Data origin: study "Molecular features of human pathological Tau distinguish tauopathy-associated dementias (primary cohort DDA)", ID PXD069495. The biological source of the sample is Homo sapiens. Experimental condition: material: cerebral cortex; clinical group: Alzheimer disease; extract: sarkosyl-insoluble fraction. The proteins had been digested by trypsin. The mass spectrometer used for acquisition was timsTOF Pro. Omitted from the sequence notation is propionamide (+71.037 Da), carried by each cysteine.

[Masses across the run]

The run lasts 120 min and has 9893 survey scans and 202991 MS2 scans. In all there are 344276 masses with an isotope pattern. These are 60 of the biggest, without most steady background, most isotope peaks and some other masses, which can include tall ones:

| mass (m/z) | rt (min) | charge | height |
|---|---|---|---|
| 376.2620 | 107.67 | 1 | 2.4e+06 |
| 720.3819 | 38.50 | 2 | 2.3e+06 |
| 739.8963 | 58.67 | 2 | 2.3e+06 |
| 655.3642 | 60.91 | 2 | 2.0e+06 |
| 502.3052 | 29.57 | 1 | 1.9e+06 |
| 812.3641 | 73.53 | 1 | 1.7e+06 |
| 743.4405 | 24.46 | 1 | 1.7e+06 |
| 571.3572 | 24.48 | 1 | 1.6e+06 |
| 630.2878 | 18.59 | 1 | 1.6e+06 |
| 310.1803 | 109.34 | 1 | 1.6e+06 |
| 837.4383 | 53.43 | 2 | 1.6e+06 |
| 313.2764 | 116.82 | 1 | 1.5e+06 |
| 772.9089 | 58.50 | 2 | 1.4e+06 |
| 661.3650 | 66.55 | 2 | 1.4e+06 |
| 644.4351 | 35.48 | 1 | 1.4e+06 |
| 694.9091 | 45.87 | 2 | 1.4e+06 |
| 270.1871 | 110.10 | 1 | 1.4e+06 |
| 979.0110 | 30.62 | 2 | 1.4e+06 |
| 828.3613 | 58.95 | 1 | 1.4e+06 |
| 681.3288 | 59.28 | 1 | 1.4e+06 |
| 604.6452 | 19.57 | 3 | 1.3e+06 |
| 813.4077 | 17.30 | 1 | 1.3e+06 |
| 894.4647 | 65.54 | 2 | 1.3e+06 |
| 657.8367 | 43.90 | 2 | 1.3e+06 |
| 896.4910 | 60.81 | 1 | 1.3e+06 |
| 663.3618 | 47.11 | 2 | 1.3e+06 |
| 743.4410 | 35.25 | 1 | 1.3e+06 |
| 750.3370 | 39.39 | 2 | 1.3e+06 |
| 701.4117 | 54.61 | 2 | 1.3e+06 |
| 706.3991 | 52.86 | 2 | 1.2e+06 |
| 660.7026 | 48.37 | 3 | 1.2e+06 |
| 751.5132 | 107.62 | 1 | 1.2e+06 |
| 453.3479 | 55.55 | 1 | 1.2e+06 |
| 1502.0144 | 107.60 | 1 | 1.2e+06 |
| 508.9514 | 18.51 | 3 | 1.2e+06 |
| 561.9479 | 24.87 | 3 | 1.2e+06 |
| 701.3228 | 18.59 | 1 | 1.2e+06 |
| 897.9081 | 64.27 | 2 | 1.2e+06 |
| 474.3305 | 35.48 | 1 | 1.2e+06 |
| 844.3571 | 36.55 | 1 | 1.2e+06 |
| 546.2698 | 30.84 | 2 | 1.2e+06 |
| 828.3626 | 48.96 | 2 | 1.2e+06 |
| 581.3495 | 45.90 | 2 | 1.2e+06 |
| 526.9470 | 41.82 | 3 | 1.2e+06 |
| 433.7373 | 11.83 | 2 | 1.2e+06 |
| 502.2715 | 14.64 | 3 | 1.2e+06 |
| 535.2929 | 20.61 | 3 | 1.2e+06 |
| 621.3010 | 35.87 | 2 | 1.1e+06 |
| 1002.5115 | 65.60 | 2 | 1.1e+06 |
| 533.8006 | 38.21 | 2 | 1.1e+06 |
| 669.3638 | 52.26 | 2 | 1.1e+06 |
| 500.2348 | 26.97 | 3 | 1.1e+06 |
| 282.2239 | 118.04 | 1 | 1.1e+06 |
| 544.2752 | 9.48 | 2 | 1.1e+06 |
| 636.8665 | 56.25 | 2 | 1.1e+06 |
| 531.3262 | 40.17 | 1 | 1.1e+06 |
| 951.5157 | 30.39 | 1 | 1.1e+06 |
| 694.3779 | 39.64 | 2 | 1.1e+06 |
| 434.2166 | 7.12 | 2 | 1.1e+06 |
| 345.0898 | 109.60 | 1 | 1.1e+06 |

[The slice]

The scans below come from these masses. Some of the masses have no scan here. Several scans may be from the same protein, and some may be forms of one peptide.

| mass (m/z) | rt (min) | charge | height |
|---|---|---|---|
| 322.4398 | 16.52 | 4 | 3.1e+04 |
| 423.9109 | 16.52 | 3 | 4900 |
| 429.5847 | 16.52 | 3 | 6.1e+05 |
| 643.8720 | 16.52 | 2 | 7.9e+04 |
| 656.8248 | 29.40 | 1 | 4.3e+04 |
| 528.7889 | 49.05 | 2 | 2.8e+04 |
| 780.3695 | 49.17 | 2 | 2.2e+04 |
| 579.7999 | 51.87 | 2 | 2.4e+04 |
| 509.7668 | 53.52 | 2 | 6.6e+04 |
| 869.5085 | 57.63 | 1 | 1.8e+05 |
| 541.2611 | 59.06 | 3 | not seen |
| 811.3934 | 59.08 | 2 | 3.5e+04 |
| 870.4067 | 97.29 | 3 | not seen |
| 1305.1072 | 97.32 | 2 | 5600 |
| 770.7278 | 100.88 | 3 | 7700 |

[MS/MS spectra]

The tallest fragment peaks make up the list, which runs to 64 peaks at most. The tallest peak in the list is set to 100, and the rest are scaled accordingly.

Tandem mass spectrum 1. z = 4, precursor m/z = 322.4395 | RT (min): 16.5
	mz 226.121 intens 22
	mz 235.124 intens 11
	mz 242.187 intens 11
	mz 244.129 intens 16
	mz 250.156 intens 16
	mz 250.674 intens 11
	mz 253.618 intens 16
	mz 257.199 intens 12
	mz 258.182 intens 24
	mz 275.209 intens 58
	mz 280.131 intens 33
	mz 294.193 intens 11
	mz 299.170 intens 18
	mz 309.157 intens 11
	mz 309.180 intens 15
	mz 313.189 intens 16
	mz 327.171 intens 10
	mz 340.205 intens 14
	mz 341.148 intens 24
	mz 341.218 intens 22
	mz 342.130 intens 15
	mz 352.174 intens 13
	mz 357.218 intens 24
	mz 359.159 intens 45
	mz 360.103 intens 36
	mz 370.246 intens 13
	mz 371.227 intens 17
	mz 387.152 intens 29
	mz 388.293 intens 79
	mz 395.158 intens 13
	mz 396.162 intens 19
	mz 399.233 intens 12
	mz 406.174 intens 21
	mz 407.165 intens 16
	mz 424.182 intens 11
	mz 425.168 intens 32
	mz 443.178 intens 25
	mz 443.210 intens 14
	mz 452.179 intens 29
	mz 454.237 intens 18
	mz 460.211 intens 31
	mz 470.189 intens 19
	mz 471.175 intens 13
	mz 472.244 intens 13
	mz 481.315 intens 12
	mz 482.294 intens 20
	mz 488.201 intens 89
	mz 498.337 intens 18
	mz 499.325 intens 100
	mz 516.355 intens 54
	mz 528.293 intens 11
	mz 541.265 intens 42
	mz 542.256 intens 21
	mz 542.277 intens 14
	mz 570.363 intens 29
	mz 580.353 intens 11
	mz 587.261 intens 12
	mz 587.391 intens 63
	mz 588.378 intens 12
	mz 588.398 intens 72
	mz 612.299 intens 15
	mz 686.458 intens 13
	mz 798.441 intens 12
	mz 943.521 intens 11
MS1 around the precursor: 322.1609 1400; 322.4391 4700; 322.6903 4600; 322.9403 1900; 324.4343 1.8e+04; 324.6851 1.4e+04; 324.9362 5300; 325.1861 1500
Fragment ions: 275.21 -> y2 +KK, 388.29 -> y3 +L, 516.36 -> y4 +Q, 587.39 -> y5 +A, 686.46 -> y6 +V, 242.19 -> b2 +LK, 357.22 -> b3 +D, 472.24 -> b4 +D, 257.20 -> y2-H2O, 258.18 -> y2-NH3, 499.33 -> y4-NH3, 570.36 -> y5-NH3, 454.24 -> b4-H2O, 313.19 -> int. AQL, 359.16 -> int. KDD, 360.10 -> int. DDE, 370.25 -> int. QLK, 488.20 -> int. KDDE
Ranking:
1. LKDDEVAQLKK (prob. 99%)
Protein: L-lactate dehydrogenase B chain (LDHB, P07195)

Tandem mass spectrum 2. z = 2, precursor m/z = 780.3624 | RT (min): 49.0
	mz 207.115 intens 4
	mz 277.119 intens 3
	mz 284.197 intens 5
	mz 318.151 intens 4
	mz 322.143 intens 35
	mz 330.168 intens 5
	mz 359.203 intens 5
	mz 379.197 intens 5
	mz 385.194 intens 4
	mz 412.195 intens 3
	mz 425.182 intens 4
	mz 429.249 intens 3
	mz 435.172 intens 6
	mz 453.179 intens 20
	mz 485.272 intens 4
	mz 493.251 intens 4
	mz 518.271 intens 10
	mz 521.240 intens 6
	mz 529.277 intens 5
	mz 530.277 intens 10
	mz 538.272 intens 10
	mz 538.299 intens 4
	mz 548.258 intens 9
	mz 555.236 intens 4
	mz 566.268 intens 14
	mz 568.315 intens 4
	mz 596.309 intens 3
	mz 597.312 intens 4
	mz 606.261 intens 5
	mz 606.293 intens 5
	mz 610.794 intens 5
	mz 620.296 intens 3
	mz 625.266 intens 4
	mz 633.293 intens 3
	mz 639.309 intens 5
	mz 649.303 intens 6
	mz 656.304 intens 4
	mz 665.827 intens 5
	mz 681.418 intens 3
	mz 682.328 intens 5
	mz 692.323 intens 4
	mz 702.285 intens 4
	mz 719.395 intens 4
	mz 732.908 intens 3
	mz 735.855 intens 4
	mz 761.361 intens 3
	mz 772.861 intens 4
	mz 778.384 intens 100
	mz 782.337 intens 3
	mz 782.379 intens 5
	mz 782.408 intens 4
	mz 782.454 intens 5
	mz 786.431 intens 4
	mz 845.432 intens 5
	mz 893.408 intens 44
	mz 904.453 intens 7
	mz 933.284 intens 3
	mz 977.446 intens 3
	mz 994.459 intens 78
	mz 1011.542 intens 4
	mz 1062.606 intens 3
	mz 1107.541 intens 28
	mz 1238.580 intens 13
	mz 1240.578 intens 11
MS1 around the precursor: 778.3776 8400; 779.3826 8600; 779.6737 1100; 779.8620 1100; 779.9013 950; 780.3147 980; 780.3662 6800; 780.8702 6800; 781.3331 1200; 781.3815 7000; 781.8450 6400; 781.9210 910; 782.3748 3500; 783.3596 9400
Fragment ions: 518.27 -> y5, 778.38 -> y7 +PY, 893.41 -> y8 +D, 994.46 -> y9 +T, 1107.54 -> y10 +L, 1238.58 -> y11 +M, 322.14 -> b3 +SAY, 453.18 -> b4 +M, 566.27 -> b5 +L, 782.34 -> b7 +TD, 761.36 -> y7-NH3, 977.45 -> y9-NH3, 610.79 -> y11-H2O++, 692.32 -> y12-H2O++, 435.17 -> b4-H2O, 548.26 -> b5-H2O, 649.30 -> b6-H2O, 425.18 -> a4, 538.27 -> a5, 330.17 -> int. LTD
Ranking:
1. SAYMLTDPYGSQAR (prob. 90%)
Protein: Proline-rich transmembrane protein 3 (PRRT3, Q5FWE3)

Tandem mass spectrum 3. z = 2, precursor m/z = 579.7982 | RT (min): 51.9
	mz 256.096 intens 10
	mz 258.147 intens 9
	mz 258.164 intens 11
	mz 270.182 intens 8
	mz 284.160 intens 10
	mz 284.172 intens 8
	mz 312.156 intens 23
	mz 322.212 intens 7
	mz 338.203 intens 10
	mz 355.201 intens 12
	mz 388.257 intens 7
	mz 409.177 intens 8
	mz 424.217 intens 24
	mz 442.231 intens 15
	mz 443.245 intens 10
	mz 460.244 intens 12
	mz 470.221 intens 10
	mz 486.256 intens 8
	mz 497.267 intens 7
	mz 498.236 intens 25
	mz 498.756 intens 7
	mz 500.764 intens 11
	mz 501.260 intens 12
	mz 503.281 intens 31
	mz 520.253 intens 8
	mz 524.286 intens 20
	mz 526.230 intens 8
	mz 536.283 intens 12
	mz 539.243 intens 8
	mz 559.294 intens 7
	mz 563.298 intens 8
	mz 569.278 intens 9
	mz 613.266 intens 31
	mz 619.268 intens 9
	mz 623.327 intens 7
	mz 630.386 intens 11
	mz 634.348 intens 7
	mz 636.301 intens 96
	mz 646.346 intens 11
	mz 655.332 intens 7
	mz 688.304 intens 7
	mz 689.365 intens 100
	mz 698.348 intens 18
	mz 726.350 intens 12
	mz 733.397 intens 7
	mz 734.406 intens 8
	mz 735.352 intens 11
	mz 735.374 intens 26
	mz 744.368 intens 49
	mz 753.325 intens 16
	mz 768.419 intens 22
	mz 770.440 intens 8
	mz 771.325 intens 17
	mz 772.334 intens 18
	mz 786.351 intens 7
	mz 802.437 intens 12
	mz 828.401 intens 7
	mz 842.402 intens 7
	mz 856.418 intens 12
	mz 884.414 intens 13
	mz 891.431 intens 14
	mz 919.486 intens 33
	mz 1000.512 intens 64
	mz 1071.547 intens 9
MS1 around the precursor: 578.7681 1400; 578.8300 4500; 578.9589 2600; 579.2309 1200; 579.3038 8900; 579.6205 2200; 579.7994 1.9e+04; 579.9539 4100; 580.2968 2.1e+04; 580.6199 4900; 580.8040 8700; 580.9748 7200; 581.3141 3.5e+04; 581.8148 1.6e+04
Fragment ions: 388.26 -> y3 +IQK, 503.28 -> y4 +D, 689.37 -> y5 +W, 802.44 -> y6 +L, 443.25 -> y7++ +T(-h2o), 1000.51 -> y8 +D, 500.76 -> y8++, 1071.55 -> y9 +A, 536.28 -> y9++, 470.22 -> b5, 771.33 -> b7 +WD, 884.41 -> b8 +I, 258.15 -> y2-NH3, 486.26 -> y4-NH3, 256.10 -> b3-H2O, 753.33 -> b7-H2O, 442.23 -> a5, 856.42 -> a8, 312.16 -> int. DT(-h2o)L, 498.24 -> int. DT(-h2o)LW
Ranking:
1. SADT(-h2o)LWDIQK (prob. 60%)
2. SAD(-h2o)TLWDIQK (prob. 30%)
Protein: L-lactate dehydrogenase B chain (LDHB, P07195)

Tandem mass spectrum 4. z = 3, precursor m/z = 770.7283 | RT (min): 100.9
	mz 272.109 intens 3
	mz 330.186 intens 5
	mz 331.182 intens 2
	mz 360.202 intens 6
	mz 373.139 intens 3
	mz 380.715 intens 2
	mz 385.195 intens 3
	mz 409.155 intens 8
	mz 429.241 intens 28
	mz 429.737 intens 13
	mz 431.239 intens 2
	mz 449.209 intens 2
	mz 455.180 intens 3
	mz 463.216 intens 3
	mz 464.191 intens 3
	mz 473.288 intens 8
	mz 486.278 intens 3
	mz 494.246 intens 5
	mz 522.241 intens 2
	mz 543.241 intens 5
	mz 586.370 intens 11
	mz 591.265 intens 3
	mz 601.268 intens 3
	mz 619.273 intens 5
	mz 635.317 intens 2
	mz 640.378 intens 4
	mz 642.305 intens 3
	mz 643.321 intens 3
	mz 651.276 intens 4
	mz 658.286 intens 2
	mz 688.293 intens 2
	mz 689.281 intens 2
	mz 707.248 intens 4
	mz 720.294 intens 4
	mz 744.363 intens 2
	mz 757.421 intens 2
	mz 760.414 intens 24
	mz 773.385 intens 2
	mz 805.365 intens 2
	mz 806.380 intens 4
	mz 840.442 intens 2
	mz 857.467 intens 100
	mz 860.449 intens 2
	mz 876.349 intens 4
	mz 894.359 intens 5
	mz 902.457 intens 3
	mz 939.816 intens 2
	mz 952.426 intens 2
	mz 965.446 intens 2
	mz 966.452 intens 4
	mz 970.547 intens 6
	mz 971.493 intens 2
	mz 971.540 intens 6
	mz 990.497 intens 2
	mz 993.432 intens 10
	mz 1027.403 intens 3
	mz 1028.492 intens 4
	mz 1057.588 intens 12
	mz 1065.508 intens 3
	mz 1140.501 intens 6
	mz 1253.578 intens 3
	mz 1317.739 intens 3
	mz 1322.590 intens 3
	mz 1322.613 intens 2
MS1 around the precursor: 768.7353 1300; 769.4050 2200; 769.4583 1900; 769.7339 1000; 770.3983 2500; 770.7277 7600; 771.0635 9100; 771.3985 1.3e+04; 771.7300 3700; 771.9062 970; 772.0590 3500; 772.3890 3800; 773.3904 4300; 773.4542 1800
Fragment ions: 360.20 -> y3 +NAR, 473.29 -> y4 +L, 586.37 -> y5 +I, 760.41 -> y6 +C, 380.72 -> y6++, 857.47 -> y7 +P, 429.24 -> y7++, 970.55 -> y8 +L, 1057.59 -> y9 +S, 1317.74 -> y11 +FL, 409.16 -> b4, 522.24 -> b5 +I, 651.28 -> b6 +E, 894.36 -> b8 +NE, 993.43 -> b9 +V, 1140.50 -> b10 +F, 1253.58 -> b11 +L, 840.44 -> y7-NH3, 971.49 -> y17-NH3++, 876.35 -> b8-H2O, 1322.61 -> b12-H2O, 494.25 -> a5, 965.45 -> a9, 272.11 -> int. PC, 373.14 -> int. ENE, 463.22 -> int. YGIE
Ranking:
1. GMYGIENEVFLSLPCILNAR (prob. 99%)
Protein: L-lactate dehydrogenase B chain (LDHB, P07195)

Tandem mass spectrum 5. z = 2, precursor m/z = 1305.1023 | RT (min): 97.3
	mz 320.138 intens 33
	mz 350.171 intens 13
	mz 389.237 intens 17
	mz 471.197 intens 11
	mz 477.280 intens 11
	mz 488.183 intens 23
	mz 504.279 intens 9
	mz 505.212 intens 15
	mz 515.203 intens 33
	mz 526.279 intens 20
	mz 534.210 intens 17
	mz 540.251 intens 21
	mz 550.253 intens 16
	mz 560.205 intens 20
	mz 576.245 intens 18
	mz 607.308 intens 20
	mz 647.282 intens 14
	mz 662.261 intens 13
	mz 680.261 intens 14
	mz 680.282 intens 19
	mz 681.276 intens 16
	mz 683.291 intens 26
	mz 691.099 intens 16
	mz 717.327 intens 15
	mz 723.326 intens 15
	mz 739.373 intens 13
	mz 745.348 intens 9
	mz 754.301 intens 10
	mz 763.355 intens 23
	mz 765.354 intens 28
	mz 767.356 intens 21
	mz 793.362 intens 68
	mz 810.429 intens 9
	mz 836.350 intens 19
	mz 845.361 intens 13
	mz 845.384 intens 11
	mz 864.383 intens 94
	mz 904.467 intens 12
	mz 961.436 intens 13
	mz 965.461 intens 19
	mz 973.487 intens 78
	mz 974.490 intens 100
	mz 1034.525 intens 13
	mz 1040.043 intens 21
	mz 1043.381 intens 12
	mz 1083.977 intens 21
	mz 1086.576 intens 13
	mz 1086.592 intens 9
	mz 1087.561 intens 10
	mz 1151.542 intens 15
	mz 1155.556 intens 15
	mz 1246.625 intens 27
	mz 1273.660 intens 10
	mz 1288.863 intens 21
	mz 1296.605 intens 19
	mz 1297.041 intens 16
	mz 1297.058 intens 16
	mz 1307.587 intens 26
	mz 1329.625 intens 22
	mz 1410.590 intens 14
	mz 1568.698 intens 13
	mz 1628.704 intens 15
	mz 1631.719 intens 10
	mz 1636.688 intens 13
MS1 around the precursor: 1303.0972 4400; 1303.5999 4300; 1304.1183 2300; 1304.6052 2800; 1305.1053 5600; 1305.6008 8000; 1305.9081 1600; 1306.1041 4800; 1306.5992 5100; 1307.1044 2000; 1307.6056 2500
Fragment ions: 763.36 -> y5, 973.49 -> y7 +PI, 1086.58 -> y8 +I, 965.46 -> y15++, 680.26 -> b6, 793.36 -> b7 +I, 864.38 -> b8 +A, 961.44 -> b9 +P, 1636.69 -> b14, 745.35 -> y5-H2O, 1329.63 -> y10-NH3, 1631.72 -> y12-NH3, 662.26 -> b6-H2O, 765.35 -> a7, 1296.61 -> parent-NH3++, 471.20 -> int. APQC
Ranking:
1. CGETAFIAPQCEMIPIEWVCR (prob. 90%)
Protein: Bifunctional phosphoribosylaminoimidazole carboxylase/phosphoribosylaminoimidazole succinocarboxamide synthetase (PAICS, P22234)

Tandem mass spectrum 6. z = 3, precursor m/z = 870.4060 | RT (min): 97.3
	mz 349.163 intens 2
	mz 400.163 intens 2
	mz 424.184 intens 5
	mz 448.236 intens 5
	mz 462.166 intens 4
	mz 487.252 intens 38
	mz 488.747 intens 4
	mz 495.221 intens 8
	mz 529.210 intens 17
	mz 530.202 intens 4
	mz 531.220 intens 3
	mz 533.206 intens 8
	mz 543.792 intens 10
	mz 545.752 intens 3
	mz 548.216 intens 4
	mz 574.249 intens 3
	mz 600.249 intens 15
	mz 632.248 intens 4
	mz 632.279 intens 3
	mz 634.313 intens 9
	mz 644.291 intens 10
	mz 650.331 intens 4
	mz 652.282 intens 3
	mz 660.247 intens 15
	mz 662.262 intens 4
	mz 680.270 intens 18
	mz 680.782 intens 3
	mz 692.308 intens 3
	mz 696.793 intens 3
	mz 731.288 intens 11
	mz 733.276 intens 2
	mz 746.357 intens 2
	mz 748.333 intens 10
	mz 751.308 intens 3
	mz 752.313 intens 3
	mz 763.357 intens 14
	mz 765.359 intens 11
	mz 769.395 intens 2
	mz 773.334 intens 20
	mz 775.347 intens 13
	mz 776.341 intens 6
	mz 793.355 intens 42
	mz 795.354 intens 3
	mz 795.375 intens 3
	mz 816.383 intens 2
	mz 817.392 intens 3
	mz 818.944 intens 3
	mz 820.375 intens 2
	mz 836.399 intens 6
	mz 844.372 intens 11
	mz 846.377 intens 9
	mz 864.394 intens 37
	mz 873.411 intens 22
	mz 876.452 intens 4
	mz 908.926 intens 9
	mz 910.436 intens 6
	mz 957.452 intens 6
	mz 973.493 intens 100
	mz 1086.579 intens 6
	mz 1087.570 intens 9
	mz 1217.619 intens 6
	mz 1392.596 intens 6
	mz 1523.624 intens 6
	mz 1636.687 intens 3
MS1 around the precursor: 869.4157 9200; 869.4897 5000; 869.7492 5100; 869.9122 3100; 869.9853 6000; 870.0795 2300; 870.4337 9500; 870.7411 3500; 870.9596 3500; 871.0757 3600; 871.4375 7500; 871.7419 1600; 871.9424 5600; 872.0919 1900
The same neutral mass as scan 5, at another charge and at about the same time. The peaks in common include that scan's b6, b7, b8, y5, y7 and y8.
Fragment ions: 349.16 -> y2 +CR, 448.24 -> y3 +V, 634.31 -> y4 +W, 763.36 -> y5 +E, 876.45 -> y6 +I, 973.49 -> y7 +P, 487.25 -> y7++, 1086.58 -> y8 +I, 543.79 -> y8++, 1217.62 -> y9 +M, 873.41 -> y13++, 908.93 -> y14++ +A, 462.17 -> b4, 533.21 -> b5 +A, 680.27 -> b6 +F, 793.36 -> b7 +I, 864.39 -> b8 +A, 1392.60 -> b12, 1523.62 -> b13 +M, 816.38 -> y12-NH3++, 662.26 -> b6-H2O, 775.35 -> b7-H2O, 846.38 -> b8-H2O, 765.36 -> a7, 836.40 -> a8, 400.16 -> int. PQC, 529.21 -> int. PQCE, 660.25 -> int. PQCEM, 773.33 -> int. PQCEMI
Ranking:
1. CGETAFIAPQCEMIPIEWVCR (prob. 99%)
Protein: Bifunctional phosphoribosylaminoimidazole carboxylase/phosphoribosylaminoimidazole succinocarboxamide synthetase (PAICS, P22234)

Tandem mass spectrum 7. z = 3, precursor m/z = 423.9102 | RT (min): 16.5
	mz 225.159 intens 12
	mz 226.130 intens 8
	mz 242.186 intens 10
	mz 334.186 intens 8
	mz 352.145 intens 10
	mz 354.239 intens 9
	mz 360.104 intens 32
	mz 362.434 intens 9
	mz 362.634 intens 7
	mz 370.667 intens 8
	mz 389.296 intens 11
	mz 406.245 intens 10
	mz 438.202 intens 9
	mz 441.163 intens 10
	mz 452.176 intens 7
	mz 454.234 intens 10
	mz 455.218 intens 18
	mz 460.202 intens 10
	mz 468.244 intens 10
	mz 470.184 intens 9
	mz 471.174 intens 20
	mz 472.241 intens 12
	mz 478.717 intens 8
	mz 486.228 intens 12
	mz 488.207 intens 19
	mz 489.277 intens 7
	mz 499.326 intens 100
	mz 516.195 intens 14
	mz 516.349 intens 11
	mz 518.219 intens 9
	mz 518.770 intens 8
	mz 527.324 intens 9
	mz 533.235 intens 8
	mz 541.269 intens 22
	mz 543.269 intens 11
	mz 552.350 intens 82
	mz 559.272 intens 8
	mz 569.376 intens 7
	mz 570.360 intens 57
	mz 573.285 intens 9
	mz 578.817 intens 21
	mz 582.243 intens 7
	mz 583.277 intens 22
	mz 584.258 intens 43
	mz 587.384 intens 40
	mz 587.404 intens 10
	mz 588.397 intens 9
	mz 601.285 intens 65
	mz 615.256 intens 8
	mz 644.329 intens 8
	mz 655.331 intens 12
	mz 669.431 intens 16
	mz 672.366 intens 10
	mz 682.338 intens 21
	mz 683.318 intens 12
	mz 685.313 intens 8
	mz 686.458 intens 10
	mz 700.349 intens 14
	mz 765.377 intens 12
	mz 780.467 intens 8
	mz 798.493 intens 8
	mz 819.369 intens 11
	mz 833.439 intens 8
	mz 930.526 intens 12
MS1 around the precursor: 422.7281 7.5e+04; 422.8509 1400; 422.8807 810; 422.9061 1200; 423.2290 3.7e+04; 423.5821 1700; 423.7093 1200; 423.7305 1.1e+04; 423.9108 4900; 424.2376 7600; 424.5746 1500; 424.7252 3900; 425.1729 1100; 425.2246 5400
Fragment ions: none
Ranking: no reliable match

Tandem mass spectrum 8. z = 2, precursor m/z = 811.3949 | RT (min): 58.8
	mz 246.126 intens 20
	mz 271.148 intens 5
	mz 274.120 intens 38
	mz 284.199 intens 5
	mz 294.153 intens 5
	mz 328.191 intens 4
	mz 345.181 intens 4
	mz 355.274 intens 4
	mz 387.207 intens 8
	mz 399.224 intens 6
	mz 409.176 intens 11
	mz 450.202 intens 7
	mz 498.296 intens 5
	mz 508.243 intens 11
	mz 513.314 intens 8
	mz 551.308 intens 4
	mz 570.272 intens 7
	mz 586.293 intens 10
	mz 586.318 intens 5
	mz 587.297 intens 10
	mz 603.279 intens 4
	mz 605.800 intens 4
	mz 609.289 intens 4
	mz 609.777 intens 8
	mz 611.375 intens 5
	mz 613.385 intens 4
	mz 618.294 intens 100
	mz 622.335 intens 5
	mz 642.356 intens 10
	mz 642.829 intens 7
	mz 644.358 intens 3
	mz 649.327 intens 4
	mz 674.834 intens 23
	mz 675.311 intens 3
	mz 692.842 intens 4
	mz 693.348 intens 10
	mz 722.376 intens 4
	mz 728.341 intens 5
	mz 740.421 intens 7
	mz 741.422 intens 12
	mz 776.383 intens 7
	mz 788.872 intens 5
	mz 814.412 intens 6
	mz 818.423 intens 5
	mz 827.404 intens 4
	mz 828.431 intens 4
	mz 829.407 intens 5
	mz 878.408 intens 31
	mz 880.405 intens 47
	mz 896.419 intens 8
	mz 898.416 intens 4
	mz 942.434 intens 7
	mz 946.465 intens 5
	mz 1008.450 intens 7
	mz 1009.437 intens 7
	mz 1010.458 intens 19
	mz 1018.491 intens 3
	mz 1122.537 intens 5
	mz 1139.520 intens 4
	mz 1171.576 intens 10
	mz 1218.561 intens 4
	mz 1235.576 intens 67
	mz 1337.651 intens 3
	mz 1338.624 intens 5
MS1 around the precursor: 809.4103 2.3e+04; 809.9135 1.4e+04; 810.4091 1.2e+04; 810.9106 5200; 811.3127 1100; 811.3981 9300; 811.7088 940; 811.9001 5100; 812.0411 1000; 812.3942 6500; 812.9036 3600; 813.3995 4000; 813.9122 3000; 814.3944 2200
Fragment ions: 294.15 -> y2 +M(ox)K, 409.18 -> y3 +D, 508.24 -> y4 +V, 722.38 -> y6 +TL, 896.42 -> y7 +C, 1010.46 -> y8 +N, 1235.58 -> y10 +PQ, 618.29 -> y10++, 674.83 -> y11++ +L, 274.12 -> b2 +SW, 387.21 -> b3 +L, 878.41 -> y7-H2O, 946.47 -> y8-CH4SO, 1171.58 -> y10-CH4SO, 1218.56 -> y10-NH3, 586.29 -> y10-CH4SO++, 609.29 -> y10-H2O++, 609.78 -> y10-NH3++, 246.13 -> a2, 728.34 -> int. PQNCTL
Ranking:
1. SWLPQNCTLVDM(ox)K (prob. 99%)
Protein: Bifunctional phosphoribosylaminoimidazole carboxylase/phosphoribosylaminoimidazole succinocarboxamide synthetase (PAICS, P22234)

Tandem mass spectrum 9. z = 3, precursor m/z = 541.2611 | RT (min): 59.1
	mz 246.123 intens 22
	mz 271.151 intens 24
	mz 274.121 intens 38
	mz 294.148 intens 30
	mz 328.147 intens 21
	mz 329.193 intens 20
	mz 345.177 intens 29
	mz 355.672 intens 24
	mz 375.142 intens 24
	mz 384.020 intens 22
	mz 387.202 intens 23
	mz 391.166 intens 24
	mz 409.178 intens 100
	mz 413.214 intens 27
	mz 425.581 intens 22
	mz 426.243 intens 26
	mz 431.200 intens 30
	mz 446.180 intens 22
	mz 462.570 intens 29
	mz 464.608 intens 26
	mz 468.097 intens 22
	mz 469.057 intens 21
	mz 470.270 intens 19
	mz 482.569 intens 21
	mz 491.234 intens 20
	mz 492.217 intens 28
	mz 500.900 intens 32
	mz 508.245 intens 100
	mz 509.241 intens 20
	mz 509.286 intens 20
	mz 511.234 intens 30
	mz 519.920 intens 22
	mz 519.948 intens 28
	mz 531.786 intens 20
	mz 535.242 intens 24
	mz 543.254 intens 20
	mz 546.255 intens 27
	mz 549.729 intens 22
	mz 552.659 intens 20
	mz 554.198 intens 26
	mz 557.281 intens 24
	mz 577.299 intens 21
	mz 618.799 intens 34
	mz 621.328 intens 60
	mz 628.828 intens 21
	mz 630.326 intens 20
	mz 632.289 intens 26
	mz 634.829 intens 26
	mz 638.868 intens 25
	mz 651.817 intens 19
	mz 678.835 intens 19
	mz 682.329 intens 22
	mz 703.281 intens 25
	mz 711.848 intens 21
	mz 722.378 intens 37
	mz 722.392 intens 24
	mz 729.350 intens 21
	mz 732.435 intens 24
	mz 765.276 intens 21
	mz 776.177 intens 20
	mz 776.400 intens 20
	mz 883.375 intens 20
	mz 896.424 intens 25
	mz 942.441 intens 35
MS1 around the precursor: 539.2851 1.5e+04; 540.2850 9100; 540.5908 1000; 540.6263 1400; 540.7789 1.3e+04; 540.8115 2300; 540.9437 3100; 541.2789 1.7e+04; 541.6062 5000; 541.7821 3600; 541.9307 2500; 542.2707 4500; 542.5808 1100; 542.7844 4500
Same neutral mass as scan 8, in a different charge state and at about the same time. Shared peaks include scan 8's b2, b3, y2, y3, y4, y6 and y7.
Fragment ions: 294.15 -> y2 +M(ox)K, 409.18 -> y3 +D, 508.25 -> y4 +V, 621.33 -> y5 +L, 722.38 -> y6 +T, 896.42 -> y7 +C, 274.12 -> b2 +SW, 387.20 -> b3 +L, 345.18 -> y3-CH4SO, 391.17 -> y3-H2O, 883.38 -> b7-NH3, 246.12 -> a2
Ranking:
1. SWLPQNCTLVDM(ox)K (prob. 99%)
Protein: Bifunctional phosphoribosylaminoimidazole carboxylase/phosphoribosylaminoimidazole succinocarboxamide synthetase (PAICS, P22234)

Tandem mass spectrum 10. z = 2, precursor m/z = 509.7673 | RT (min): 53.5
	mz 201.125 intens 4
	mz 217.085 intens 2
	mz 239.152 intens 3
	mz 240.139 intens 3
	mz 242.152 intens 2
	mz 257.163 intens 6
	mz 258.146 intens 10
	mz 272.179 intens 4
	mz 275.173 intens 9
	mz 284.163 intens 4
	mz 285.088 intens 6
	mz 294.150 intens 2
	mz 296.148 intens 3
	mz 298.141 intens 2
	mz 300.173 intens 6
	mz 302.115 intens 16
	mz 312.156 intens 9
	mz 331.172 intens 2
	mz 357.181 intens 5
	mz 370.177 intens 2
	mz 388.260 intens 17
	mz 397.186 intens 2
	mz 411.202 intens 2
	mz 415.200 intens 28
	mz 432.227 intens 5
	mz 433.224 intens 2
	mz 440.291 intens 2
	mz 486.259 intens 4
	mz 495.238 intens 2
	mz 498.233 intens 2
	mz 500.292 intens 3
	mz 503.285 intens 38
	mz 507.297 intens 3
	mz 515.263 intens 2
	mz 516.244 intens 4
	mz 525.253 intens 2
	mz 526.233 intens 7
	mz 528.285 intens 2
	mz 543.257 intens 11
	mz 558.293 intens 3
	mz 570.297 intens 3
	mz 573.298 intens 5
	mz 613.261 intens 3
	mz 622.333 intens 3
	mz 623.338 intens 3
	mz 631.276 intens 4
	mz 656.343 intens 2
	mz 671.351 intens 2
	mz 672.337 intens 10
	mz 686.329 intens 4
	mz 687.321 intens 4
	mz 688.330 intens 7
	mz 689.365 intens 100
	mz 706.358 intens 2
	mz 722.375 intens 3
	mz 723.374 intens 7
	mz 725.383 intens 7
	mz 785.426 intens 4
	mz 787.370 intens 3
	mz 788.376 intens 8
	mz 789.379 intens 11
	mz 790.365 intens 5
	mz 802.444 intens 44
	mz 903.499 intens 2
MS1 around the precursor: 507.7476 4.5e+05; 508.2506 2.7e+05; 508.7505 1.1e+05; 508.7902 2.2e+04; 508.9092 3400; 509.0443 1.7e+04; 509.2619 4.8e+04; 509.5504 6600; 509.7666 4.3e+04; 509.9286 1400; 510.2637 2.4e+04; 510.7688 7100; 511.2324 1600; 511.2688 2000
Fragment ions: 275.17 -> y2 +QK, 388.26 -> y3 +I, 503.29 -> y4 +D, 689.37 -> y5 +W, 802.44 -> y6 +L, 903.50 -> y7 +T, 217.09 -> b2 +DT, 516.24 -> b4 +LW, 631.28 -> b5 +D, 257.16 -> y2-H2O, 258.15 -> y2-NH3, 486.26 -> y4-NH3, 671.35 -> y5-H2O, 672.34 -> y5-NH3, 785.43 -> y6-NH3, 312.16 -> b3-H2O, 498.23 -> b4-H2O, 613.26 -> b5-H2O, 242.15 -> int. IQ, 272.18 -> int. LW-CO, 300.17 -> int. LW, 302.12 -> int. WD, 357.18 -> int. DIQ, 415.20 -> int. LWD, 528.29 -> int. LWDI, 543.26 -> int. WDIQ
Ranking:
1. DTLWDIQK (prob. 99%)
Protein: L-lactate dehydrogenase B chain (LDHB, P07195)

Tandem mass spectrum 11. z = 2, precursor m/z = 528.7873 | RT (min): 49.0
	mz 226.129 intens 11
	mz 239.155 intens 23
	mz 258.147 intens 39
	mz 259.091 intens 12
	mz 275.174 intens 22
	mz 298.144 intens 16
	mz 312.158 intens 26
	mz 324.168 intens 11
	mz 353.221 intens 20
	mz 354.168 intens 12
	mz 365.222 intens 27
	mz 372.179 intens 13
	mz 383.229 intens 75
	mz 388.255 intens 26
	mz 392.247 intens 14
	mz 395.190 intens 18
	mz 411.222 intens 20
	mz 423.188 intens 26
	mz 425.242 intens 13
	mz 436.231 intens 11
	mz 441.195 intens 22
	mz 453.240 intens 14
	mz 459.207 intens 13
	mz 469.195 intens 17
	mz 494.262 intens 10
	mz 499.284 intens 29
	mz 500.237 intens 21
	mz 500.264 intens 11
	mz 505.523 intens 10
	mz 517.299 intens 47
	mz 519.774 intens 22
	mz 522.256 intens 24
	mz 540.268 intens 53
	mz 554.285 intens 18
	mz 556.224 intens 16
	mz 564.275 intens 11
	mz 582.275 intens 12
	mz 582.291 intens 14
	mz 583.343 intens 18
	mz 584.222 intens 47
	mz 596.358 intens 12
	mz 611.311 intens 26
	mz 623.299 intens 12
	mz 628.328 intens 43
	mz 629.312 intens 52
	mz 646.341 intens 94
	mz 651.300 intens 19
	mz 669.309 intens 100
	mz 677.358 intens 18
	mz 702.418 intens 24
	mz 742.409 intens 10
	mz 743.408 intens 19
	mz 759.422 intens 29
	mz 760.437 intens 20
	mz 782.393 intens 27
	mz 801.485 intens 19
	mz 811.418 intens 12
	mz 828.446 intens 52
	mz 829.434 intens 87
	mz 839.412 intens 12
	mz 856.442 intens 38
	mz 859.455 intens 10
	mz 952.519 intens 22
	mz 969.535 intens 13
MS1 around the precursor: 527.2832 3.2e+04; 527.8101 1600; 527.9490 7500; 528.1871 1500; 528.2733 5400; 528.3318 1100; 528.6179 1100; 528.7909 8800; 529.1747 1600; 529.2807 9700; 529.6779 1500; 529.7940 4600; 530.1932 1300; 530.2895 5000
Fragment ions: 275.17 -> y2 +QK, 388.26 -> y3 +I, 517.30 -> y4 +E, 646.34 -> y5 +E, 759.42 -> y6 +L, 828.45 -> y7 +S(-h2o), 298.14 -> b3 +DLS(-h2o), 411.22 -> b4 +L, 540.27 -> b5 +E, 669.31 -> b6 +E, 782.39 -> b7 +I, 258.15 -> y2-NH3, 499.28 -> y4-H2O, 628.33 -> y5-H2O, 629.31 -> y5-NH3, 811.42 -> y7-NH3, 522.26 -> b5-H2O, 651.30 -> b6-H2O, 383.23 -> a4, 519.77 -> parent-H2O++, 259.09 -> int. EE, 312.16 -> int. S(-h2o)LE, 354.17 -> int. LEE-H2O, 372.18 -> int. LEE, 425.24 -> int. LS(-h2o)LE, 441.20 -> int. S(-h2o)LEE, 500.24 -> int. EEIQ
Ranking:
1. DLS(-h2o)LEEIQK (prob. 90%)
Protein: Stathmin (STMN1, P16949) (or a close relative)

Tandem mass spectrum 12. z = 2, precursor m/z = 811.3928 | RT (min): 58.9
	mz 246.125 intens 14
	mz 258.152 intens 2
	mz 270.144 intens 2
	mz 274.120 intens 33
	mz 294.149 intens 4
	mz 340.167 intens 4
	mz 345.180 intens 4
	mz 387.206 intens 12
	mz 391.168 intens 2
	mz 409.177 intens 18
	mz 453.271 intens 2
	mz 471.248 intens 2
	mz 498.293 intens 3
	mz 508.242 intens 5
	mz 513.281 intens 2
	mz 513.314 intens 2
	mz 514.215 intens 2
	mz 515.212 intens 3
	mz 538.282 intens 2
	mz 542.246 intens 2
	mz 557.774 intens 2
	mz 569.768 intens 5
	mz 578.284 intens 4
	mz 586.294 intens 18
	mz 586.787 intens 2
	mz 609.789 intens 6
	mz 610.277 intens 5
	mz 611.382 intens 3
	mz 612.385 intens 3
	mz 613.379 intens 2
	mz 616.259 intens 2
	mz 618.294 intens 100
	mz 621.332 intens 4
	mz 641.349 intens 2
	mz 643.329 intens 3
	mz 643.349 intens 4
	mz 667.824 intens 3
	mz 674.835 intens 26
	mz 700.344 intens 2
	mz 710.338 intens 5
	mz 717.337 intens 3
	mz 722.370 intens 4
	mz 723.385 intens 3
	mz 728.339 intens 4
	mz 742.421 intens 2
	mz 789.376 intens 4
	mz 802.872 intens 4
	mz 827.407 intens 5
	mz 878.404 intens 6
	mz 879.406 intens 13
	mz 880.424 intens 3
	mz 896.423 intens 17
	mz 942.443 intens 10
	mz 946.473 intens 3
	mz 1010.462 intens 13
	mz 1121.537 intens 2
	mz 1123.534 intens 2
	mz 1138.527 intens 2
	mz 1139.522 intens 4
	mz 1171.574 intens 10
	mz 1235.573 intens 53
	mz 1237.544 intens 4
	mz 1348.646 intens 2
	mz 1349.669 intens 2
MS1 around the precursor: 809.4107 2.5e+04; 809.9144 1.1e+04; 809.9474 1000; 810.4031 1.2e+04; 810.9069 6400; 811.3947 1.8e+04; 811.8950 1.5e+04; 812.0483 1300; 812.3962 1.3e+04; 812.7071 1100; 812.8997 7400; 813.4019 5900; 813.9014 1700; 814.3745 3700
The same precursor as scan 8 and at about the same time. The peaks in common include scan 8's y3, y4, y6, y7, y8, y10, y10++ and y11++.
Fragment ions: 294.15 -> y2 +M(ox)K, 409.18 -> y3 +D, 508.24 -> y4 +V, 621.33 -> y5 +L, 722.37 -> y6 +T, 896.42 -> y7 +C, 1010.46 -> y8 +N, 1138.53 -> y9 +Q, 569.77 -> y9++, 1235.57 -> y10 +P, 618.29 -> y10++, 1348.65 -> y11 +L, 674.84 -> y11++, 274.12 -> b2 +SW, 387.21 -> b3 +L, 345.18 -> y3-CH4SO, 391.17 -> y3-H2O, 878.40 -> y7-H2O, 879.41 -> y7-NH3, 946.47 -> y8-CH4SO, 1171.57 -> y10-CH4SO, 586.29 -> y10-CH4SO++, 609.79 -> y10-NH3++, 246.13 -> a2, 802.87 -> parent-NH3++, 728.34 -> int. PQNCTL
Ranking:
1. SWLPQNCTLVDM(ox)K (prob. 99%)
Protein: Bifunctional phosphoribosylaminoimidazole carboxylase/phosphoribosylaminoimidazole succinocarboxamide synthetase (PAICS, P22234)

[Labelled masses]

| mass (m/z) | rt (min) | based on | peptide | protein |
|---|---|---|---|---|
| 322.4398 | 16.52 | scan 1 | LKDDEVAQLKK | LDHB |
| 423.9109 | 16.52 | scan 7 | not assigned | - |
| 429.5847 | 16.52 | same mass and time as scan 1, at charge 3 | LKDDEVAQLKK | LDHB |
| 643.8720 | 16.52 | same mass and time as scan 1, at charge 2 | LKDDEVAQLKK | LDHB |
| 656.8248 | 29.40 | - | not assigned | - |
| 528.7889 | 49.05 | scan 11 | DLS(-h2o)LEEIQK | STMN1 (or a close relative) |
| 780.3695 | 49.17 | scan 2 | SAYMLTDPYGSQAR | PRRT3 |
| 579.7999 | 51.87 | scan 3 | SADT(-h2o)LWDIQK (site uncertain) | LDHB |
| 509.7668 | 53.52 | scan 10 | DTLWDIQK | LDHB |
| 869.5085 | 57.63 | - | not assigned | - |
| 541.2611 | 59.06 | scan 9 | SWLPQNCTLVDM(ox)K | PAICS |
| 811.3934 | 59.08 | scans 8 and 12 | SWLPQNCTLVDM(ox)K | PAICS |
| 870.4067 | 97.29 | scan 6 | CGETAFIAPQCEMIPIEWVCR | PAICS |
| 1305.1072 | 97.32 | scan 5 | CGETAFIAPQCEMIPIEWVCR | PAICS |
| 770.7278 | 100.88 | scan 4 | GMYGIENEVFLSLPCILNAR | LDHB |

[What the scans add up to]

- Scans 1, 3, 4 and 10: 4 peptides of L-lactate dehydrogenase B chain (LDHB, P07195). These scans cover residues 280-299 and 309-329 of its 334 residues.
- Scans 5, 6, 8, 9 and 12: 2 peptides of Bifunctional phosphoribosylaminoimidazole carboxylase/phosphoribosylaminoimidazole succinocarboxamide synthetase (PAICS, P22234). These scans cover residues 81-101 and 179-191 of its 425 residues.